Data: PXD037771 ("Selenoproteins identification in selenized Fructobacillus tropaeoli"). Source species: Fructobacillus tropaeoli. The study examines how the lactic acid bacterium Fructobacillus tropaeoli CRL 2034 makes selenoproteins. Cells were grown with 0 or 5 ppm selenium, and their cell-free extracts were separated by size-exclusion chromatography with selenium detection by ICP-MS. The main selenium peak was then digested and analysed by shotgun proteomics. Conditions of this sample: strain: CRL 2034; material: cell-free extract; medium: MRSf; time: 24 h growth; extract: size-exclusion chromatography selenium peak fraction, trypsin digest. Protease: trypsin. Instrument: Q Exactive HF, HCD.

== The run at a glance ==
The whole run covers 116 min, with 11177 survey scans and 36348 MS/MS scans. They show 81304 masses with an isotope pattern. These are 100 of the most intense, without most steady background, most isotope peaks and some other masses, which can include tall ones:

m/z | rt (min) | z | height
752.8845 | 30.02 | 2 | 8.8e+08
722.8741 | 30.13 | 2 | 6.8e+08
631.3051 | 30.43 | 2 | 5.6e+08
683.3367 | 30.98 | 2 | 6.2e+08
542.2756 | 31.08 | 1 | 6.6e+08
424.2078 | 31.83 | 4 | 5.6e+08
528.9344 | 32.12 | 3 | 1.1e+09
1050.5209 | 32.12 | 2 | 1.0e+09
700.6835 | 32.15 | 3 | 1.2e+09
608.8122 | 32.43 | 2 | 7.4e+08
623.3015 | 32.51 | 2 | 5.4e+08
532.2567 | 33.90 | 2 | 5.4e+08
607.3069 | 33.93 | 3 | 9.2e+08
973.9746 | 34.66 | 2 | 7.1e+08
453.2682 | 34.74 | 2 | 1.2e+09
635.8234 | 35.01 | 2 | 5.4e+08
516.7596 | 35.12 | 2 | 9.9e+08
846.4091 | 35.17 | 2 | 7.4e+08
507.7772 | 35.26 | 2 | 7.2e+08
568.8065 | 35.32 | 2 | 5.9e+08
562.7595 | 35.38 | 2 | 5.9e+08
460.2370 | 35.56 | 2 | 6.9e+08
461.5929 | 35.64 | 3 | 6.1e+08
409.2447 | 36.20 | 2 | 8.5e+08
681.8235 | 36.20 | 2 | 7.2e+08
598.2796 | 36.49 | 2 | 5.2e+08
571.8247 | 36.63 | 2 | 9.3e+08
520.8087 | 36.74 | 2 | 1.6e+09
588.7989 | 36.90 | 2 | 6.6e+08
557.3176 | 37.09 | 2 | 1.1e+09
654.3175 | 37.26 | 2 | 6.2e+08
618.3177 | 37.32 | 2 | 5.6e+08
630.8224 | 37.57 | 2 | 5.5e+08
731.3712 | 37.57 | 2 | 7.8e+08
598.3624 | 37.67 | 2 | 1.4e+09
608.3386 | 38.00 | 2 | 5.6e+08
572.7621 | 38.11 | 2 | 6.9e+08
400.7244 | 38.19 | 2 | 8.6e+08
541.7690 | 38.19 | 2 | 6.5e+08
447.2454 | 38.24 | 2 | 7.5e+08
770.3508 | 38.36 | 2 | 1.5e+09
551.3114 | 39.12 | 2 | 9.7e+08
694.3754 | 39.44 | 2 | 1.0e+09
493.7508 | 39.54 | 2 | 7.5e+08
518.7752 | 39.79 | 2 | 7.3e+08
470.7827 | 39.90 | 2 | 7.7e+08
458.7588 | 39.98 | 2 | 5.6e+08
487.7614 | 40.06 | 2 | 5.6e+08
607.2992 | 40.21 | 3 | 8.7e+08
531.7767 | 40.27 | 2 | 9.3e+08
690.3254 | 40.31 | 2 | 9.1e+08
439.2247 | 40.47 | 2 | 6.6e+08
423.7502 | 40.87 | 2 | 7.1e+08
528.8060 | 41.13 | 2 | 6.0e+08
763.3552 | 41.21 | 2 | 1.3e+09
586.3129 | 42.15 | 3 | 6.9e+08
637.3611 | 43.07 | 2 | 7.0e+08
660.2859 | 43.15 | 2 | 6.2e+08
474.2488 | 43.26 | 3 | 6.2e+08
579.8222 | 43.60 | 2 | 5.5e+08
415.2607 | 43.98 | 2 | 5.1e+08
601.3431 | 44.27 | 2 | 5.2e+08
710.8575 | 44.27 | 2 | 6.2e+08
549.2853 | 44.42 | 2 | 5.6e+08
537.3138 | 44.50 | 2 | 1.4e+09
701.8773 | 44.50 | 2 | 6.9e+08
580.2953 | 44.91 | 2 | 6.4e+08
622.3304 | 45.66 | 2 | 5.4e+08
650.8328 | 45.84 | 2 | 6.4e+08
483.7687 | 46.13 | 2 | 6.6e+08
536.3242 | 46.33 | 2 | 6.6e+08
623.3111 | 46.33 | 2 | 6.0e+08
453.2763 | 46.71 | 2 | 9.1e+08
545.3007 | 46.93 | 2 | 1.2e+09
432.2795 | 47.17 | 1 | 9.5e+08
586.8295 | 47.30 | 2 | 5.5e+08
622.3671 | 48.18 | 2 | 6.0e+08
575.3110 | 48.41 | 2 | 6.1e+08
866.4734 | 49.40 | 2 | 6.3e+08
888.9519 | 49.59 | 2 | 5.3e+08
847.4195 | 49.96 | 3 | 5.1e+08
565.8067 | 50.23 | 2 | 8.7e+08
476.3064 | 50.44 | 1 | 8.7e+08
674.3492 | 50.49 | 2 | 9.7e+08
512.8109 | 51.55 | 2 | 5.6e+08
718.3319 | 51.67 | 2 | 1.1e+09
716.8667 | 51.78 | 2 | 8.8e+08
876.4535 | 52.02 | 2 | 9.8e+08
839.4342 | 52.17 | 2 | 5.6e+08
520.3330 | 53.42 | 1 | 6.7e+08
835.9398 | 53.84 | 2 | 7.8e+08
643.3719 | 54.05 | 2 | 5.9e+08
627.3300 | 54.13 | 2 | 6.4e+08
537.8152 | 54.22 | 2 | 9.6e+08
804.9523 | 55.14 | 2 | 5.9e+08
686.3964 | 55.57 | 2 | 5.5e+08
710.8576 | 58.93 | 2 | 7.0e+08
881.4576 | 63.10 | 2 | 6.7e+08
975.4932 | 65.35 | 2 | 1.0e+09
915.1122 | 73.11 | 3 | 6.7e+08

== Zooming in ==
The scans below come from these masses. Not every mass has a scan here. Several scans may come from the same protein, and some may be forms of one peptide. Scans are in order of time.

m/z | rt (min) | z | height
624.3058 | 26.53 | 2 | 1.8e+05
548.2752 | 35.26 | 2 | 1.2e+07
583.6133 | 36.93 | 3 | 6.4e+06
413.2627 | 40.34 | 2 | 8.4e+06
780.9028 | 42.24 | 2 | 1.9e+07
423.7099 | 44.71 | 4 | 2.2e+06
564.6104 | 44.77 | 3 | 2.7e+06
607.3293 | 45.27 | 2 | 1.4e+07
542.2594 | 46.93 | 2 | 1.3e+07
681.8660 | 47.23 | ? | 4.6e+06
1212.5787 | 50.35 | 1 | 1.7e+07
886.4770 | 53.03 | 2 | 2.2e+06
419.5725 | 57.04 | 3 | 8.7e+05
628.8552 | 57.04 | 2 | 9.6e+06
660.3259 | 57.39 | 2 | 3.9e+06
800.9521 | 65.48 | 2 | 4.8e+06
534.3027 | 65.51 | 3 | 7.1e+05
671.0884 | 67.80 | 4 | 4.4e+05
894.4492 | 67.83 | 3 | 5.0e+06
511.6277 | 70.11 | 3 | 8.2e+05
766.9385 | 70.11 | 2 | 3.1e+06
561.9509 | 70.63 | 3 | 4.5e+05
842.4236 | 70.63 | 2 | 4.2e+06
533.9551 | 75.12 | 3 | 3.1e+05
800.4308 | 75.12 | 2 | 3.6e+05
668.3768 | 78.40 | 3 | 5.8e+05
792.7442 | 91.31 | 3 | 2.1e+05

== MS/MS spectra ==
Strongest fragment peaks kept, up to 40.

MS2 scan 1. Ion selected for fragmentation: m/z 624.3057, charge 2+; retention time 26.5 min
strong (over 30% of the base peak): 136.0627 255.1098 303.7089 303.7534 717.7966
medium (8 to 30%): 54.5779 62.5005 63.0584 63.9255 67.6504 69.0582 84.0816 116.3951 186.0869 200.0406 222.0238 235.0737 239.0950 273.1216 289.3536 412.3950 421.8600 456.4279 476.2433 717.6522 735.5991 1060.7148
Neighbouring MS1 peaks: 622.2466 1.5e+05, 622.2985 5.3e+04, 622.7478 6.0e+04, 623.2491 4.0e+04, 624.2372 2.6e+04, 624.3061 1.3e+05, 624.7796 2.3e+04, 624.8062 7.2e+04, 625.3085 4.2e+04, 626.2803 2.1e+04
Matched peaks:
476.24	y(5)
186.09	b(2)
273.12	b(3)
255.11	b(3)-H2O
84.08	K-NH3 immonium
Suggested sequence: ANSM(+15.99)PAALSGGQK
Assignment confidence: strong, 90%
Protein: ATPase component (GlnQ) (FTRO_0041730, A0A3F3HF74)

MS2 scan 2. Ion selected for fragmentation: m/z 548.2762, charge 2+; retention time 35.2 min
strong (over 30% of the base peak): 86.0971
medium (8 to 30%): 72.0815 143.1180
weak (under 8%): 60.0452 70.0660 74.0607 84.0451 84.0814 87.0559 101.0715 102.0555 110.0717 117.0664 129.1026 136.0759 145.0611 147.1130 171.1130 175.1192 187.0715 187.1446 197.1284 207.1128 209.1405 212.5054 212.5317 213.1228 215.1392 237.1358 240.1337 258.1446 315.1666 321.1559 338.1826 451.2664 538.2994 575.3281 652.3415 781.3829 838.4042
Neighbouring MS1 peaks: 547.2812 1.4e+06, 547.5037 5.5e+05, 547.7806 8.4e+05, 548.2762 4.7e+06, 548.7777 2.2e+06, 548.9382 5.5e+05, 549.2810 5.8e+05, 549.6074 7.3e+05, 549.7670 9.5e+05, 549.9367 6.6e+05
Matched peaks:
175.12	y(1)
781.38	y(7)
838.40	y(8)
258.14	b(3)
315.17	b(4)
240.13	b(3)-H2O
60.05	a(1)
143.12	int. IG-CO
171.11	int. IG
72.08	V immonium
86.10	L/I immonium
Suggested sequence: SIGGVSASFDR
Assignment confidence: strong, 85%
Protein: HTH cro/C1-type domain-containing protein (R53137_KAKDMLNK_00261, A0ABM9MNL8)

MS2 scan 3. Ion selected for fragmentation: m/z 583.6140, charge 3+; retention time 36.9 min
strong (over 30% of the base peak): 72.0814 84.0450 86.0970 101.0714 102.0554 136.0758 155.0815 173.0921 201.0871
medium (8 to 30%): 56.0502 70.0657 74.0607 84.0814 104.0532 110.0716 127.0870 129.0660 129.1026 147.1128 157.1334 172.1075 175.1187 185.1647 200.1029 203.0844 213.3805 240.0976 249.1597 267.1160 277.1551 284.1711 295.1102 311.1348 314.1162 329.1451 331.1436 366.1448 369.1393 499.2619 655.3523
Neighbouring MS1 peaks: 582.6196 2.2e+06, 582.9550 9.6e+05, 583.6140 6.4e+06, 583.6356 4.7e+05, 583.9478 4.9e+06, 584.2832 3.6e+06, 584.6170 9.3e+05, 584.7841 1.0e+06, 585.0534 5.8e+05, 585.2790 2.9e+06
Matched peaks:
147.11	y(1)
74.06	y(1) 2+
284.17	y(2)
499.26	y(4)
655.35	y(6)
201.09	b(2)
329.15	b(3)
129.10	y(1)-H2O
311.13	b(3)-H2O
173.09	a(2)
172.11	int. QA-CO
200.10	int. QA
203.08	int. AM
249.16	int. YL-CO
267.12	int. MY-CO
277.16	int. YL
295.11	int. MY
331.14	int. QAM
72.08	V immonium
84.05	E-H2O immonium
84.08	K-NH3 immonium
86.10	L/I immonium
101.07	Q immonium
102.06	E immonium
104.05	M immonium
110.07	H immonium
136.08	Y immonium
Suggested sequence: AEQAMYLATDGVNTHK
Assignment confidence: strong, 90%
Protein: Probable 2-(5''-triphosphoribosyl)-3'-dephosphocoenzyme-A synthase (citXG, A0A3F3H666)

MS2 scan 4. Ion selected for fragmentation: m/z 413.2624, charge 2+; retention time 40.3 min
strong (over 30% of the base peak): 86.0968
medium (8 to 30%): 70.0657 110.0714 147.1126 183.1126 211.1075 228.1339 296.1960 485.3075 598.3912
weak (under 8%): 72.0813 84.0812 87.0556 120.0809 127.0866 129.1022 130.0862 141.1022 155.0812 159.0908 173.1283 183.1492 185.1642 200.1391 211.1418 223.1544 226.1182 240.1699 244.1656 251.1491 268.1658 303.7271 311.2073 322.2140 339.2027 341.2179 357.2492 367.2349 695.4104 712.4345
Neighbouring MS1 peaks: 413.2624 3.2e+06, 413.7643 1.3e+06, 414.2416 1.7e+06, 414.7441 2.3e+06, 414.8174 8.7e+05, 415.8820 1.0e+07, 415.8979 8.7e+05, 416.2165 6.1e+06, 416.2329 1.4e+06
Matched peaks:
147.11	y(1)
357.25	y(3)
485.31	y(5)
598.39	y(6)
712.43	y(7)
228.13	b(2)
341.22	b(3)
129.10	y(1)-H2O
130.09	y(1)-NH3
695.41	y(7)-NH3
211.11	b(2)-NH3
200.14	a(2)
127.09	int. GP-CO
155.08	int. GP
183.15	int. PI-CO
211.14	int. PI
226.12	int. AGP
268.17	int. GPI
339.20	int. IAGP
70.07	P immonium
84.08	K-NH3 immonium
86.10	L/I immonium
87.06	N immonium
Suggested sequence: LNIAGPIK
Assignment confidence: strong, 90%
Protein: Probable 2-(5''-triphosphoribosyl)-3'-dephosphocoenzyme-A synthase (citXG, A0A3F3H666)

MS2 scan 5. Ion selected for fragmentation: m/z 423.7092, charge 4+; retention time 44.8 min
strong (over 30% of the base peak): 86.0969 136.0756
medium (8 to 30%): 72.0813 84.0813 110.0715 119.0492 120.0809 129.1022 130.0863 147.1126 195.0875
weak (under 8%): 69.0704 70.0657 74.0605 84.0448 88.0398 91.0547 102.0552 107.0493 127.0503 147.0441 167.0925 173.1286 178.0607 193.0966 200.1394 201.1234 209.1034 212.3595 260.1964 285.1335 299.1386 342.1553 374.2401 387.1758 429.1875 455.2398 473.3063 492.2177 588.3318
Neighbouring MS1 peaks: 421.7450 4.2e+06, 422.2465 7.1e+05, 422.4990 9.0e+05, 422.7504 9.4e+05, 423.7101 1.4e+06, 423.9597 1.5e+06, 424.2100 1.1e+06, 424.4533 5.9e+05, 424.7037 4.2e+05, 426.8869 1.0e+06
Matched peaks:
147.11	y(1)
74.06	y(1) 2+
260.20	y(2)
374.24	y(3)
473.31	y(4)
588.33	y(5)
129.10	y(1)-H2O
130.09	y(1)-NH3
299.14	a(2)
209.10	int. HA
285.13	int. FH
72.08	V immonium
84.08	K-NH3 immonium
86.10	L/I immonium
88.04	D immonium
110.07	H immonium
120.08	F immonium
136.08	Y immonium
Suggested sequence: YYGDFHALHDVNLK
Assignment confidence: strong, 90%
Protein: ATPase component (GlnQ) (FTRO_0041730, A0A3F3HF74)

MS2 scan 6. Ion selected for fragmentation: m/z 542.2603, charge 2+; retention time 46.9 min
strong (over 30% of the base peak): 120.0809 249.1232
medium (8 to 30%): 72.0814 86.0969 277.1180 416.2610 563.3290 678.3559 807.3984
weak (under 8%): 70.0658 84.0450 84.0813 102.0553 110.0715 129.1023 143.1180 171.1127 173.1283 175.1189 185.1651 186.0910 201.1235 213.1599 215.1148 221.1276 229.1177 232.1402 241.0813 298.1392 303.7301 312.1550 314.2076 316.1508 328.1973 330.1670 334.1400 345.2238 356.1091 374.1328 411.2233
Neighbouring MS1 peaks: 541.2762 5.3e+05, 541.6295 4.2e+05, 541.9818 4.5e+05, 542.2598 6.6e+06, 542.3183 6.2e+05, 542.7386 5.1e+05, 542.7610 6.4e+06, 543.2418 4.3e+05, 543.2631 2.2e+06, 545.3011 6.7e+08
Matched peaks:
175.12	y(1)
232.14	y(2)
345.22	y(3)
416.26	y(4)
563.33	y(5)
678.36	y(6)
807.40	y(7)
277.12	b(2)
215.11	y(2)-NH3
328.20	y(3)-NH3
249.12	a(2)
143.12	int. LG-CO
171.11	int. LG
334.14	int. DFA
84.05	E-H2O immonium
86.10	L/I immonium
102.06	E immonium
120.08	F immonium
Suggested sequence: FEEDFALGR
Assignment confidence: very strong, 99%
Protein: Probable 2-(5''-triphosphoribosyl)-3'-dephosphocoenzyme-A synthase (citXG, A0A3F3H666)

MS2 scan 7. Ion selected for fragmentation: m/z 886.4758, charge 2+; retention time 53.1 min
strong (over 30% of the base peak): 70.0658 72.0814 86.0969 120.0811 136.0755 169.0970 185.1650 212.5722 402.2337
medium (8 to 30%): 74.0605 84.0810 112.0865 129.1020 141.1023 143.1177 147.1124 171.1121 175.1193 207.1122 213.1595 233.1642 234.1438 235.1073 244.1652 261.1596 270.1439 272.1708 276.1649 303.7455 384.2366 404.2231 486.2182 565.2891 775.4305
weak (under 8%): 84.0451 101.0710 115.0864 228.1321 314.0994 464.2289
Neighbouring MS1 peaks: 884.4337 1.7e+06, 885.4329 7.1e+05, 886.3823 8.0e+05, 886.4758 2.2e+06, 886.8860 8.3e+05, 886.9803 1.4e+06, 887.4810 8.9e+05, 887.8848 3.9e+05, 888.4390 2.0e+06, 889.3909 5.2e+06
Matched peaks:
147.11	y(1)
234.14	y(2)
402.23	y(4)
775.43	y(7)
213.16	b(2)
129.10	y(1)-H2O
185.17	a(2)
141.10	int. PA-CO
169.10	int. PA
270.14	int. PAT
486.22	int. PATTD
70.07	P immonium
72.08	V immonium
74.06	T immonium
84.08	K-NH3 immonium
86.10	L/I immonium
136.08	Y immonium
Suggested sequence: LVPATTDALDPIYPASK
Assignment confidence: strong, 90%
Protein: ATP-dependent DNA helicase RecG (R53137_KAKDMLNK_01282, A0ABM9MZ43)

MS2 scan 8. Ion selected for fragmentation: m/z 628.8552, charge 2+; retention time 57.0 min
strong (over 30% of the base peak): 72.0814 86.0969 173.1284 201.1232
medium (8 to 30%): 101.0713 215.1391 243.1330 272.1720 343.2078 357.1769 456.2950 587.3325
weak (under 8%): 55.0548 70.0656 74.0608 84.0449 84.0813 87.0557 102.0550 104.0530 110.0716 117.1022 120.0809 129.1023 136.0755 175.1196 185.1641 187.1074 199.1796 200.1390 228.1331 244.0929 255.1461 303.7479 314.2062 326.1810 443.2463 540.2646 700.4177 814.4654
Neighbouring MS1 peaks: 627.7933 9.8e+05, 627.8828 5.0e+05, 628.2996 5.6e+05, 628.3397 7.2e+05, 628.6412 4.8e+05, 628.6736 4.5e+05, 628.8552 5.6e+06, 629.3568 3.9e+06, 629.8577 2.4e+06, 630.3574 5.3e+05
Matched peaks:
175.12	y(1)
272.17	y(2)
343.21	y(3)
456.30	y(4)
587.33	y(5)
700.42	y(6)
814.47	y(7)
201.12	b(2)
314.21	b(3)
443.25	b(4)
255.15	y(2)-NH3
326.18	y(3)-NH3
540.26	b(5)-NH3
74.06	a(1)
173.13	a(2)
200.14	int. NI-CO
215.14	int. LE-CO
228.13	int. NI
243.13	int. LE
244.09	int. EN
357.18	int. LEN
70.07	P immonium
72.08	V immonium
84.04	E-H2O immonium
86.10	L/I immonium
87.06	N immonium
102.06	E immonium
104.05	M immonium
Suggested sequence: TVLENIMLAPR
Assignment confidence: very strong, 99%
Protein: ATPase component (GlnQ) (FTRO_0041730, A0A3F3HF74)

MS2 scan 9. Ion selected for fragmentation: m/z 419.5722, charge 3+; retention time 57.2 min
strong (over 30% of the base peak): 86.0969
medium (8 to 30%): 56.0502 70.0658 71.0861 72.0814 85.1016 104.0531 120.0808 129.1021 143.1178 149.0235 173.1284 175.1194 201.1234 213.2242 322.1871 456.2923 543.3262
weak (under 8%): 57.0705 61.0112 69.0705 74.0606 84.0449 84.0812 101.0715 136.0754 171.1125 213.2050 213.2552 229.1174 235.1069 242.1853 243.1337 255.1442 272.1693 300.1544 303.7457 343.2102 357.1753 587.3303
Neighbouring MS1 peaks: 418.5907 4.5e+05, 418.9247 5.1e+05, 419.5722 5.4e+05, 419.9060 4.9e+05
Same neutral mass as scan 8, in a different charge state and at about the same time. The peaks in common include that scan's b(2), y(1), y(2), y(3), y(4) and y(5).
Matched peaks:
175.12	y(1)
272.17	y(2)
343.21	y(3)
456.29	y(4)
587.33	y(5)
201.12	b(2)
255.14	y(2)-NH3
74.06	a(1)
173.13	a(2)
243.13	int. LE
357.18	int. LEN
70.07	P immonium
72.08	V immonium
84.04	E-H2O immonium
86.10	L/I immonium
104.05	M immonium
Suggested sequence: TVLENIMLAPR
Assignment confidence: very strong, 99%
Protein: ATPase component (GlnQ) (FTRO_0041730, A0A3F3HF74)

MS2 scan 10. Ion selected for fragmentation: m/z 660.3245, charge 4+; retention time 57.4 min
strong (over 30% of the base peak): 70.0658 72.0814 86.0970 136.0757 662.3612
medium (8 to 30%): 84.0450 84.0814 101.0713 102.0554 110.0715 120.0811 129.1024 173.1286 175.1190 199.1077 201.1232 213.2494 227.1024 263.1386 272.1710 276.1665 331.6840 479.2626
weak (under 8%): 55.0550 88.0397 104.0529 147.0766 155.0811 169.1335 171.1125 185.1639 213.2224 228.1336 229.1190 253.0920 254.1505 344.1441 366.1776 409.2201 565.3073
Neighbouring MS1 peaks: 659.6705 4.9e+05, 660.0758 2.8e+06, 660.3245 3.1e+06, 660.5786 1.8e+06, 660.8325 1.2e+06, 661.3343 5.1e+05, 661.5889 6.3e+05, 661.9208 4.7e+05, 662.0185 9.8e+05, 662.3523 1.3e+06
Matched peaks: -
Suggested sequence: none found

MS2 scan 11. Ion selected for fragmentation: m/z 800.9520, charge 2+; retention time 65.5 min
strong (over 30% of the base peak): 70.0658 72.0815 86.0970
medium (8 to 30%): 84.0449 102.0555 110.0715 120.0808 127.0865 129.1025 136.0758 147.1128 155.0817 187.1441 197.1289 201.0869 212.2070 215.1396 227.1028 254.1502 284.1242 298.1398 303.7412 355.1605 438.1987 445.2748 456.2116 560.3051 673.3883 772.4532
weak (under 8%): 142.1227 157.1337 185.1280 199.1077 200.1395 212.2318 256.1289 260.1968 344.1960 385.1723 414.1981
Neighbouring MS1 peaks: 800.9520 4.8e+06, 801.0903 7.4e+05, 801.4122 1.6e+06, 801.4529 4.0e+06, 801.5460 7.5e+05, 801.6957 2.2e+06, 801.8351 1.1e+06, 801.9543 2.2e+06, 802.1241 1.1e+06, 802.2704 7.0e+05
Matched peaks:
147.11	y(1)
260.20	y(2)
445.27	y(4)
560.31	y(5)
673.39	y(6)
772.45	y(7)
215.14	b(2)
129.10	y(1)-H2O
197.13	b(2)-H2O
254.15	b(3)-H2O
187.14	a(2)
127.09	int. GP-CO
155.08	int. GP
199.11	int. PE-CO
201.09	int. EA
227.10	int. PE
256.13	int. TGP
284.12	int. GPE
298.14	int. PEA
355.16	int. GPEA
385.17	int. TGPE
414.20	int. LDGQ
70.07	P immonium
72.08	V immonium
84.04	E-H2O immonium
86.10	L/I immonium
102.06	E immonium
120.08	F immonium
Suggested sequence: ITGPEAFLVLDGQLK
Assignment confidence: very strong, 99%
Protein: Probable 2-(5''-triphosphoribosyl)-3'-dephosphocoenzyme-A synthase (citXG, A0A3F3H666)

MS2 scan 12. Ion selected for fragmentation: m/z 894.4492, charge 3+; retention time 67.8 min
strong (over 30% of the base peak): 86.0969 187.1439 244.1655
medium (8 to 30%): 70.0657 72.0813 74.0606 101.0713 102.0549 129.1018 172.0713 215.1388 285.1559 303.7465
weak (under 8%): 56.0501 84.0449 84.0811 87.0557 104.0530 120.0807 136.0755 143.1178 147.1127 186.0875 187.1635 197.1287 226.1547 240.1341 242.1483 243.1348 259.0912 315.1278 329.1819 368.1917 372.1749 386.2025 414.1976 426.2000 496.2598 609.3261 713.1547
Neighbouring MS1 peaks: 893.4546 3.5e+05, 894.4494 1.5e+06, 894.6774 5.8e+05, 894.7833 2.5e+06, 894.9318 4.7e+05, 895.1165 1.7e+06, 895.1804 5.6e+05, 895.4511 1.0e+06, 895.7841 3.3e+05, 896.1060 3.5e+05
Matched peaks:
147.11	y(1)
74.06	y(1) 2+
244.17	y(2)
215.14	b(2)
329.18	b(3)
386.20	b(4)
129.10	y(1)-H2O
226.15	y(2)-H2O
197.13	b(2)-H2O
368.19	b(4)-H2O
187.14	a(2)
172.07	int. NG
186.09	int. GQ
242.15	int. QL
243.13	int. LE
259.09	int. EE
285.16	int. ING
315.13	int. EGQ
372.17	int. LEE
414.20	int. NGLE
70.07	P immonium
72.08	V immonium
84.04	E-H2O immonium
84.08	K-NH3 immonium
86.10	L/I immonium
87.06	N immonium
101.07	Q immonium
102.05	E immonium
120.08	F immonium
Suggested sequence: TINGLEEIEEGQLLVDGFDLHDPK
Assignment confidence: strong, 90%
Protein: ATPase component (GlnQ) (FTRO_0041730, A0A3F3HF74)

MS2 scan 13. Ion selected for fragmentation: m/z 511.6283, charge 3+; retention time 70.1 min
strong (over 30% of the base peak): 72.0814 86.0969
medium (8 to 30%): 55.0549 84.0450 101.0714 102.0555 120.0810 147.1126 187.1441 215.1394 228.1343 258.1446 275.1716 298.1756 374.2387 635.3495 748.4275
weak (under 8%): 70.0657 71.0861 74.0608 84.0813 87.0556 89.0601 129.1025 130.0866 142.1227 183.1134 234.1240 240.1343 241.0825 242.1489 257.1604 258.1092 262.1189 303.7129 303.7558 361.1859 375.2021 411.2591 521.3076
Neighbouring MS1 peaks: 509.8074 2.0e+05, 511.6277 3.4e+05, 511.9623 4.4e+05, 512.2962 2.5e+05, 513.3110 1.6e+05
Matched peaks:
147.11	y(1)
74.06	y(1) 2+
275.17	y(2)
374.24	y(3)
521.31	y(4)
635.35	y(5)
748.43	y(6)
215.14	b(2)
129.10	y(1)-H2O
130.09	y(1)-NH3
257.16	y(2)-H2O
258.14	y(2)-NH3
298.18	b(3)-H2O
411.26	b(4)-H2O
187.14	a(2)
228.13	int. LN
234.12	int. NF-CO
242.15	int. LQ
258.11	int. QE
262.12	int. NF
361.19	int. NFV
375.20	int. LNF
72.08	V immonium
84.05	E-H2O immonium
84.08	K-NH3 immonium
86.10	L/I immonium
87.06	N immonium
101.07	Q immonium
102.06	E immonium
120.08	F immonium
Suggested sequence: LTTLQEVLNFVQK
Assignment confidence: very strong, 99%
Protein: a variant or close relative of Probable 2-(5''-triphosphoribosyl)-3'-dephosphocoenzyme-A synthase (citXG, A0A3F3H666)

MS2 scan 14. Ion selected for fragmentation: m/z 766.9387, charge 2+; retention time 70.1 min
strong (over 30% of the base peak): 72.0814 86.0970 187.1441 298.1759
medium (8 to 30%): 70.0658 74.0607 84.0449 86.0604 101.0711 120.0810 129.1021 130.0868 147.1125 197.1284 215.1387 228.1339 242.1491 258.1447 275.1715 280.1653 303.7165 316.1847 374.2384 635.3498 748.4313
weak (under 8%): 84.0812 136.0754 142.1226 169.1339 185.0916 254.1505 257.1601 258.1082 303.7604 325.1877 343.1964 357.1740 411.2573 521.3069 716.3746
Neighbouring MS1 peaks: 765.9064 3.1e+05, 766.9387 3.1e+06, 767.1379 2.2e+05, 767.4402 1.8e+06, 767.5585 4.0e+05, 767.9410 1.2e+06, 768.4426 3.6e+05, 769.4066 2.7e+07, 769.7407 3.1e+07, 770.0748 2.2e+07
Same neutral mass as scan 13, at another charge and at about the same time. Recurring here: scan 13's b(2), y(1), y(2), y(3), y(4), y(5) and y(6).
Matched peaks:
147.11	y(1)
275.17	y(2)
374.24	y(3)
521.31	y(4)
635.35	y(5)
748.43	y(6)
215.14	b(2)
316.18	b(3)
129.10	y(1)-H2O
130.09	y(1)-NH3
257.16	y(2)-H2O
258.14	y(2)-NH3
197.13	b(2)-H2O
298.18	b(3)-H2O
411.26	b(4)-H2O
187.14	a(2)
228.13	int. LN
242.15	int. LQ
258.11	int. QE
325.19	int. TLQ-H2O
343.20	int. TLQ
357.17	int. QEV
72.08	V immonium
74.06	T immonium
84.04	E-H2O immonium
84.08	K-NH3 immonium
86.10	L/I immonium
101.07	Q immonium
120.08	F immonium
Suggested sequence: LTTLQEVLNFVQK
Assignment confidence: very strong, 99%
Protein: a variant or close relative of Probable 2-(5''-triphosphoribosyl)-3'-dephosphocoenzyme-A synthase (citXG, A0A3F3H666)

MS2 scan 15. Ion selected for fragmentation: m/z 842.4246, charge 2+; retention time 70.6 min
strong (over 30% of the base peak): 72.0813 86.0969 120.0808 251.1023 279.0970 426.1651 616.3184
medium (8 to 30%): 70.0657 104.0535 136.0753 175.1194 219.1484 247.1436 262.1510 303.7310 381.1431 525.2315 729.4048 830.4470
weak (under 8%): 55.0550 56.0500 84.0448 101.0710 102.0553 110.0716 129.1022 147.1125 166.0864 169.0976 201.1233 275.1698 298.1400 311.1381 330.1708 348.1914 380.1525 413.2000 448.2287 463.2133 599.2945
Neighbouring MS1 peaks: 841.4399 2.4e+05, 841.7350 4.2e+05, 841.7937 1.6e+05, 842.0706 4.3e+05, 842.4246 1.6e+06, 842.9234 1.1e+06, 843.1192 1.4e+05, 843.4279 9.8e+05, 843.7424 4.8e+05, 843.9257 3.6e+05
Matched peaks:
175.12	y(1)
262.15	y(2)
448.23	y(3)
616.32	y(5)
729.40	y(6)
830.45	y(7)
279.10	b(2)
426.17	b(3)
525.23	b(4)
599.29	y(5)-NH3
251.10	a(2)
169.10	int. PA
201.12	int. VT
219.15	int. FV-CO
247.14	int. FV
311.14	int. YF
348.19	int. FVT
70.07	P immonium
72.08	V immonium
86.10	L/I immonium
120.08	F immonium
136.08	Y immonium
Suggested sequence: DYFVTDLTLPAWSR
Assignment confidence: very strong, 99%
Protein: Probable 2-(5''-triphosphoribosyl)-3'-dephosphocoenzyme-A synthase (citXG, A0A3F3H666)

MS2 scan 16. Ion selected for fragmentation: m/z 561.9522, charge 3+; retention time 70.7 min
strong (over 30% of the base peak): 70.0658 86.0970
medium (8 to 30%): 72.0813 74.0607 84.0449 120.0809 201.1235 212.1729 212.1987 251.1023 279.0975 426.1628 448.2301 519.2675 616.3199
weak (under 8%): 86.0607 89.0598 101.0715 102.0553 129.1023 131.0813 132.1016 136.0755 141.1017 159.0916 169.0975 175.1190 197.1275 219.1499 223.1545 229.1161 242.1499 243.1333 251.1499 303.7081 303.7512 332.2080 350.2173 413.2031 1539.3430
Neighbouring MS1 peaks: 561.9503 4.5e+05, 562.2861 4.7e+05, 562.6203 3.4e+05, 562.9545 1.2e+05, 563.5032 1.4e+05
The same neutral mass as scan 15, at another charge and at about the same time. Recurring here: that scan's b(2), b(3), y(1), y(3) and y(5).
Matched peaks:
175.12	y(1)
448.23	y(3)
519.27	y(4)
616.32	y(5)
279.10	b(2)
426.16	b(3)
251.10	a(2)
141.10	int. PA-CO
169.10	int. PA
201.12	int. VT
229.12	int. DL
70.07	P immonium
72.08	V immonium
74.06	T immonium
86.10	L/I immonium
120.08	F immonium
136.08	Y immonium
159.09	W immonium
Suggested sequence: DYFVTDLTLPAWSR
Assignment confidence: strong, 90%
Protein: Probable 2-(5''-triphosphoribosyl)-3'-dephosphocoenzyme-A synthase (citXG, A0A3F3H666)

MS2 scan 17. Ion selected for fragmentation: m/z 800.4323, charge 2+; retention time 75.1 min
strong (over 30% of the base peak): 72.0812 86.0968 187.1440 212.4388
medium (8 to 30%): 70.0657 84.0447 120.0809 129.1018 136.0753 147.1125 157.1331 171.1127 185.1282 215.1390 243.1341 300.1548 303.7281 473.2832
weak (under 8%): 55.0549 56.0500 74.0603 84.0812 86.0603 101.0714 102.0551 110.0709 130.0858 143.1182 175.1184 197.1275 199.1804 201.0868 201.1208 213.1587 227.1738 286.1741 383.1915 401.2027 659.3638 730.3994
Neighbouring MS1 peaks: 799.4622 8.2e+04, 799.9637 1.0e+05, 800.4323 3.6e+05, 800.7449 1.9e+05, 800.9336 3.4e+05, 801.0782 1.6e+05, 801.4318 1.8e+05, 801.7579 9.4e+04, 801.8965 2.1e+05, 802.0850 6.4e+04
Matched peaks:
175.12	y(1)
473.28	y(4)
659.36	y(5)
730.40	y(6)
215.14	b(2)
286.17	b(3)
401.20	b(4)
197.13	b(2)-H2O
383.19	b(4)-H2O
74.06	a(1)
187.14	a(2)
157.13	int. IA-CO
185.13	int. IA
213.16	int. LV
300.15	int. IAD
72.08	V immonium
84.04	E-H2O immonium
86.10	L/I immonium
101.07	Q immonium
102.06	E immonium
Suggested sequence: TIADLVEQAWGQLR
Assignment confidence: very strong, 99%
Protein: ATP-dependent DNA helicase RecG (R53137_KAKDMLNK_01282, A0ABM9MZ43)

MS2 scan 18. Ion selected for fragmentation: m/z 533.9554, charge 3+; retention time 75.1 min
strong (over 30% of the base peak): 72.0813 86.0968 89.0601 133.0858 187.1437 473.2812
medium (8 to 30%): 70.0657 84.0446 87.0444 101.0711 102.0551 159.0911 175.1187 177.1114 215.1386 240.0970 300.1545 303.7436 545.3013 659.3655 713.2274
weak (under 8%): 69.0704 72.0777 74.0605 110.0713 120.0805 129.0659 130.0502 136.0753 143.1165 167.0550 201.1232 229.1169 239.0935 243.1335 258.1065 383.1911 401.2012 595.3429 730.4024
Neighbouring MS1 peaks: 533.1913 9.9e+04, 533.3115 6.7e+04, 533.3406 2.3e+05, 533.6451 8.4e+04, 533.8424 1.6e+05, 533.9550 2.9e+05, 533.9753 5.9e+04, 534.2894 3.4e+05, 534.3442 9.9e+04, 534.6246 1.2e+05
Same neutral mass as scan 17, at another charge and at about the same time. The peaks in common include that scan's b(2), b(4), y(1), y(4), y(5) and y(6).
Matched peaks:
175.12	y(1)
473.28	y(4)
659.37	y(5)
730.40	y(6)
215.14	b(2)
401.20	b(4)
383.19	b(4)-H2O
595.34	b(6)-H2O
74.06	a(1)
187.14	a(2)
201.12	int. DL-CO
229.12	int. DL
240.10	int. EQ-H2O
258.11	int. EQ
300.15	int. IAD
72.08	V immonium
84.04	E-H2O immonium
86.10	L/I immonium
101.07	Q immonium
102.06	E immonium
159.09	W immonium
Suggested sequence: TIADLVEQAWGQLR
Assignment confidence: strong, 90%
Protein: ATP-dependent DNA helicase RecG (R53137_KAKDMLNK_01282, A0ABM9MZ43)

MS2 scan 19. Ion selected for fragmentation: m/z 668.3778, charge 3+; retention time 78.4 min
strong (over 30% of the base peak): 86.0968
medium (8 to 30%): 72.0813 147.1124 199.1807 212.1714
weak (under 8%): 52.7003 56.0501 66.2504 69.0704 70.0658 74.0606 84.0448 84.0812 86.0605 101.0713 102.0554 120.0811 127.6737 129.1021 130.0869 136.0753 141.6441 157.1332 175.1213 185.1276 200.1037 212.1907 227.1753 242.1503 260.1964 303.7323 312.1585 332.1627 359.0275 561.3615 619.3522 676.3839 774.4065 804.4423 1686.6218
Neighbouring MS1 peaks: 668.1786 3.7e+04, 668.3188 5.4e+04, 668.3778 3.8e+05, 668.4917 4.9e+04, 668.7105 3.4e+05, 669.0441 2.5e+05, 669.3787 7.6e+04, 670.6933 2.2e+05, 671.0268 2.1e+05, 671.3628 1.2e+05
Matched peaks:
147.11	y(1)
74.06	y(1) 2+
260.20	y(2)
561.36	y(5)
676.38	y(6)
804.44	y(7)
227.18	b(2)
774.41	b(7)
129.10	y(1)-H2O
130.09	y(1)-NH3
199.18	a(2)
157.13	int. AL-CO
185.13	int. AL
200.10	int. AGA
242.15	int. IQ
332.16	int. LM(+15.99)A
84.04	Q-NH3 immonium
84.08	K-NH3 immonium
86.10	L/I immonium
101.07	Q immonium
Suggested sequence: LLDTLM(+15.99)ALAGAIQDSTLIK
Assignment confidence: strong, 85%
Protein: Probable 2-(5''-triphosphoribosyl)-3'-dephosphocoenzyme-A synthase (citXG, A0A3F3H666)

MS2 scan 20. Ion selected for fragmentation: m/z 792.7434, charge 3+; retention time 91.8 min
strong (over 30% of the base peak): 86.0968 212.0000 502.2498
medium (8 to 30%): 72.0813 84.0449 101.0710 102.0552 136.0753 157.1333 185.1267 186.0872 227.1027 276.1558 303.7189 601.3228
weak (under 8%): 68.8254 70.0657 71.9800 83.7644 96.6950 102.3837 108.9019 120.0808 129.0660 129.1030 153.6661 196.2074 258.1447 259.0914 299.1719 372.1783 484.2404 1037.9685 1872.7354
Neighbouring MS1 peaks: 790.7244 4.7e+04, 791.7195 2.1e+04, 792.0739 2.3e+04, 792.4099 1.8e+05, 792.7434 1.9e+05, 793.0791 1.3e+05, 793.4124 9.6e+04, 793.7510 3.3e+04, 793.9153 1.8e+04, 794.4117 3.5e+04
Matched peaks: -
Suggested sequence: no peptide assigned

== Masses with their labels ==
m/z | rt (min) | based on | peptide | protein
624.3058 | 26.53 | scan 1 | ANSM(+15.99)PAALSGGQK | ATPase component (GlnQ) (A0A3F3HF74)
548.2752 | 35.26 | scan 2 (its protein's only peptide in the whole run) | SIGGVSASFDR | HTH cro/C1-type domain-containing protein (A0ABM9MNL8) (rests on one peptide)
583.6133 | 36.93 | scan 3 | AEQAMYLATDGVNTHK | citXG
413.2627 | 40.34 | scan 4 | LNIAGPIK | citXG
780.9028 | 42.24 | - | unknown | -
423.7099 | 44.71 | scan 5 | YYGDFHALHDVNLK | ATPase component (GlnQ) (A0A3F3HF74)
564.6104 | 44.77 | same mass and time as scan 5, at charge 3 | YYGDFHALHDVNLK | ATPase component (GlnQ) (A0A3F3HF74)
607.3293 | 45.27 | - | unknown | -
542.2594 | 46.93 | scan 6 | FEEDFALGR | citXG
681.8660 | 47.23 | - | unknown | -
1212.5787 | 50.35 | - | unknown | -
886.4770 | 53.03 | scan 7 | LVPATTDALDPIYPASK | ATP-dependent DNA helicase RecG (A0ABM9MZ43)
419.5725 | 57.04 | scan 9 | TVLENIMLAPR | ATPase component (GlnQ) (A0A3F3HF74)
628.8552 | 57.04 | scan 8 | TVLENIMLAPR | ATPase component (GlnQ) (A0A3F3HF74)
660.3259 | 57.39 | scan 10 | unknown | -
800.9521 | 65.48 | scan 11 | ITGPEAFLVLDGQLK | citXG
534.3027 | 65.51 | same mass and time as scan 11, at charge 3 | ITGPEAFLVLDGQLK | citXG
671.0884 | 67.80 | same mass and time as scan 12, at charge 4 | TINGLEEIEEGQLLVDGFDLHDPK | ATPase component (GlnQ) (A0A3F3HF74)
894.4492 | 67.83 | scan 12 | TINGLEEIEEGQLLVDGFDLHDPK | ATPase component (GlnQ) (A0A3F3HF74)
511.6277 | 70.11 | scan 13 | LTTLQEVLNFVQK | a variant or close relative of citXG
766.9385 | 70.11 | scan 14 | LTTLQEVLNFVQK | a variant or close relative of citXG
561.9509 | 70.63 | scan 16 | DYFVTDLTLPAWSR | citXG
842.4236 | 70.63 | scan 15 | DYFVTDLTLPAWSR | citXG
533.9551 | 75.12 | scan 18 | TIADLVEQAWGQLR | ATP-dependent DNA helicase RecG (A0ABM9MZ43)
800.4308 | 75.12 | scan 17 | TIADLVEQAWGQLR | ATP-dependent DNA helicase RecG (A0ABM9MZ43)
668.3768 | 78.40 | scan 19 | LLDTLM(+15.99)ALAGAIQDSTLIK | citXG
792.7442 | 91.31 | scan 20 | unknown | -

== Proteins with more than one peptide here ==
- Scans 1, 5, 8, 9 and 12: 4 peptides of ATPase component (GlnQ) (FTRO_0041730, A0A3F3HF74). These scans cover residues 12-25, 48-71, 95-105 and 132-144 of its 245 residues.
- Scans 3, 4, 6, 11, 13, 14, 15, 16 and 19: 7 peptides of Probable 2-(5''-triphosphoribosyl)-3'-dephosphocoenzyme-A synthase (citXG, A0A3F3H666) or of its close relatives.
- Scans 7, 17 and 18: 2 peptides of ATP-dependent DNA helicase RecG (R53137_KAKDMLNK_01282, A0ABM9MZ43). These scans cover residues 129-145 and 151-164 of its 677 residues.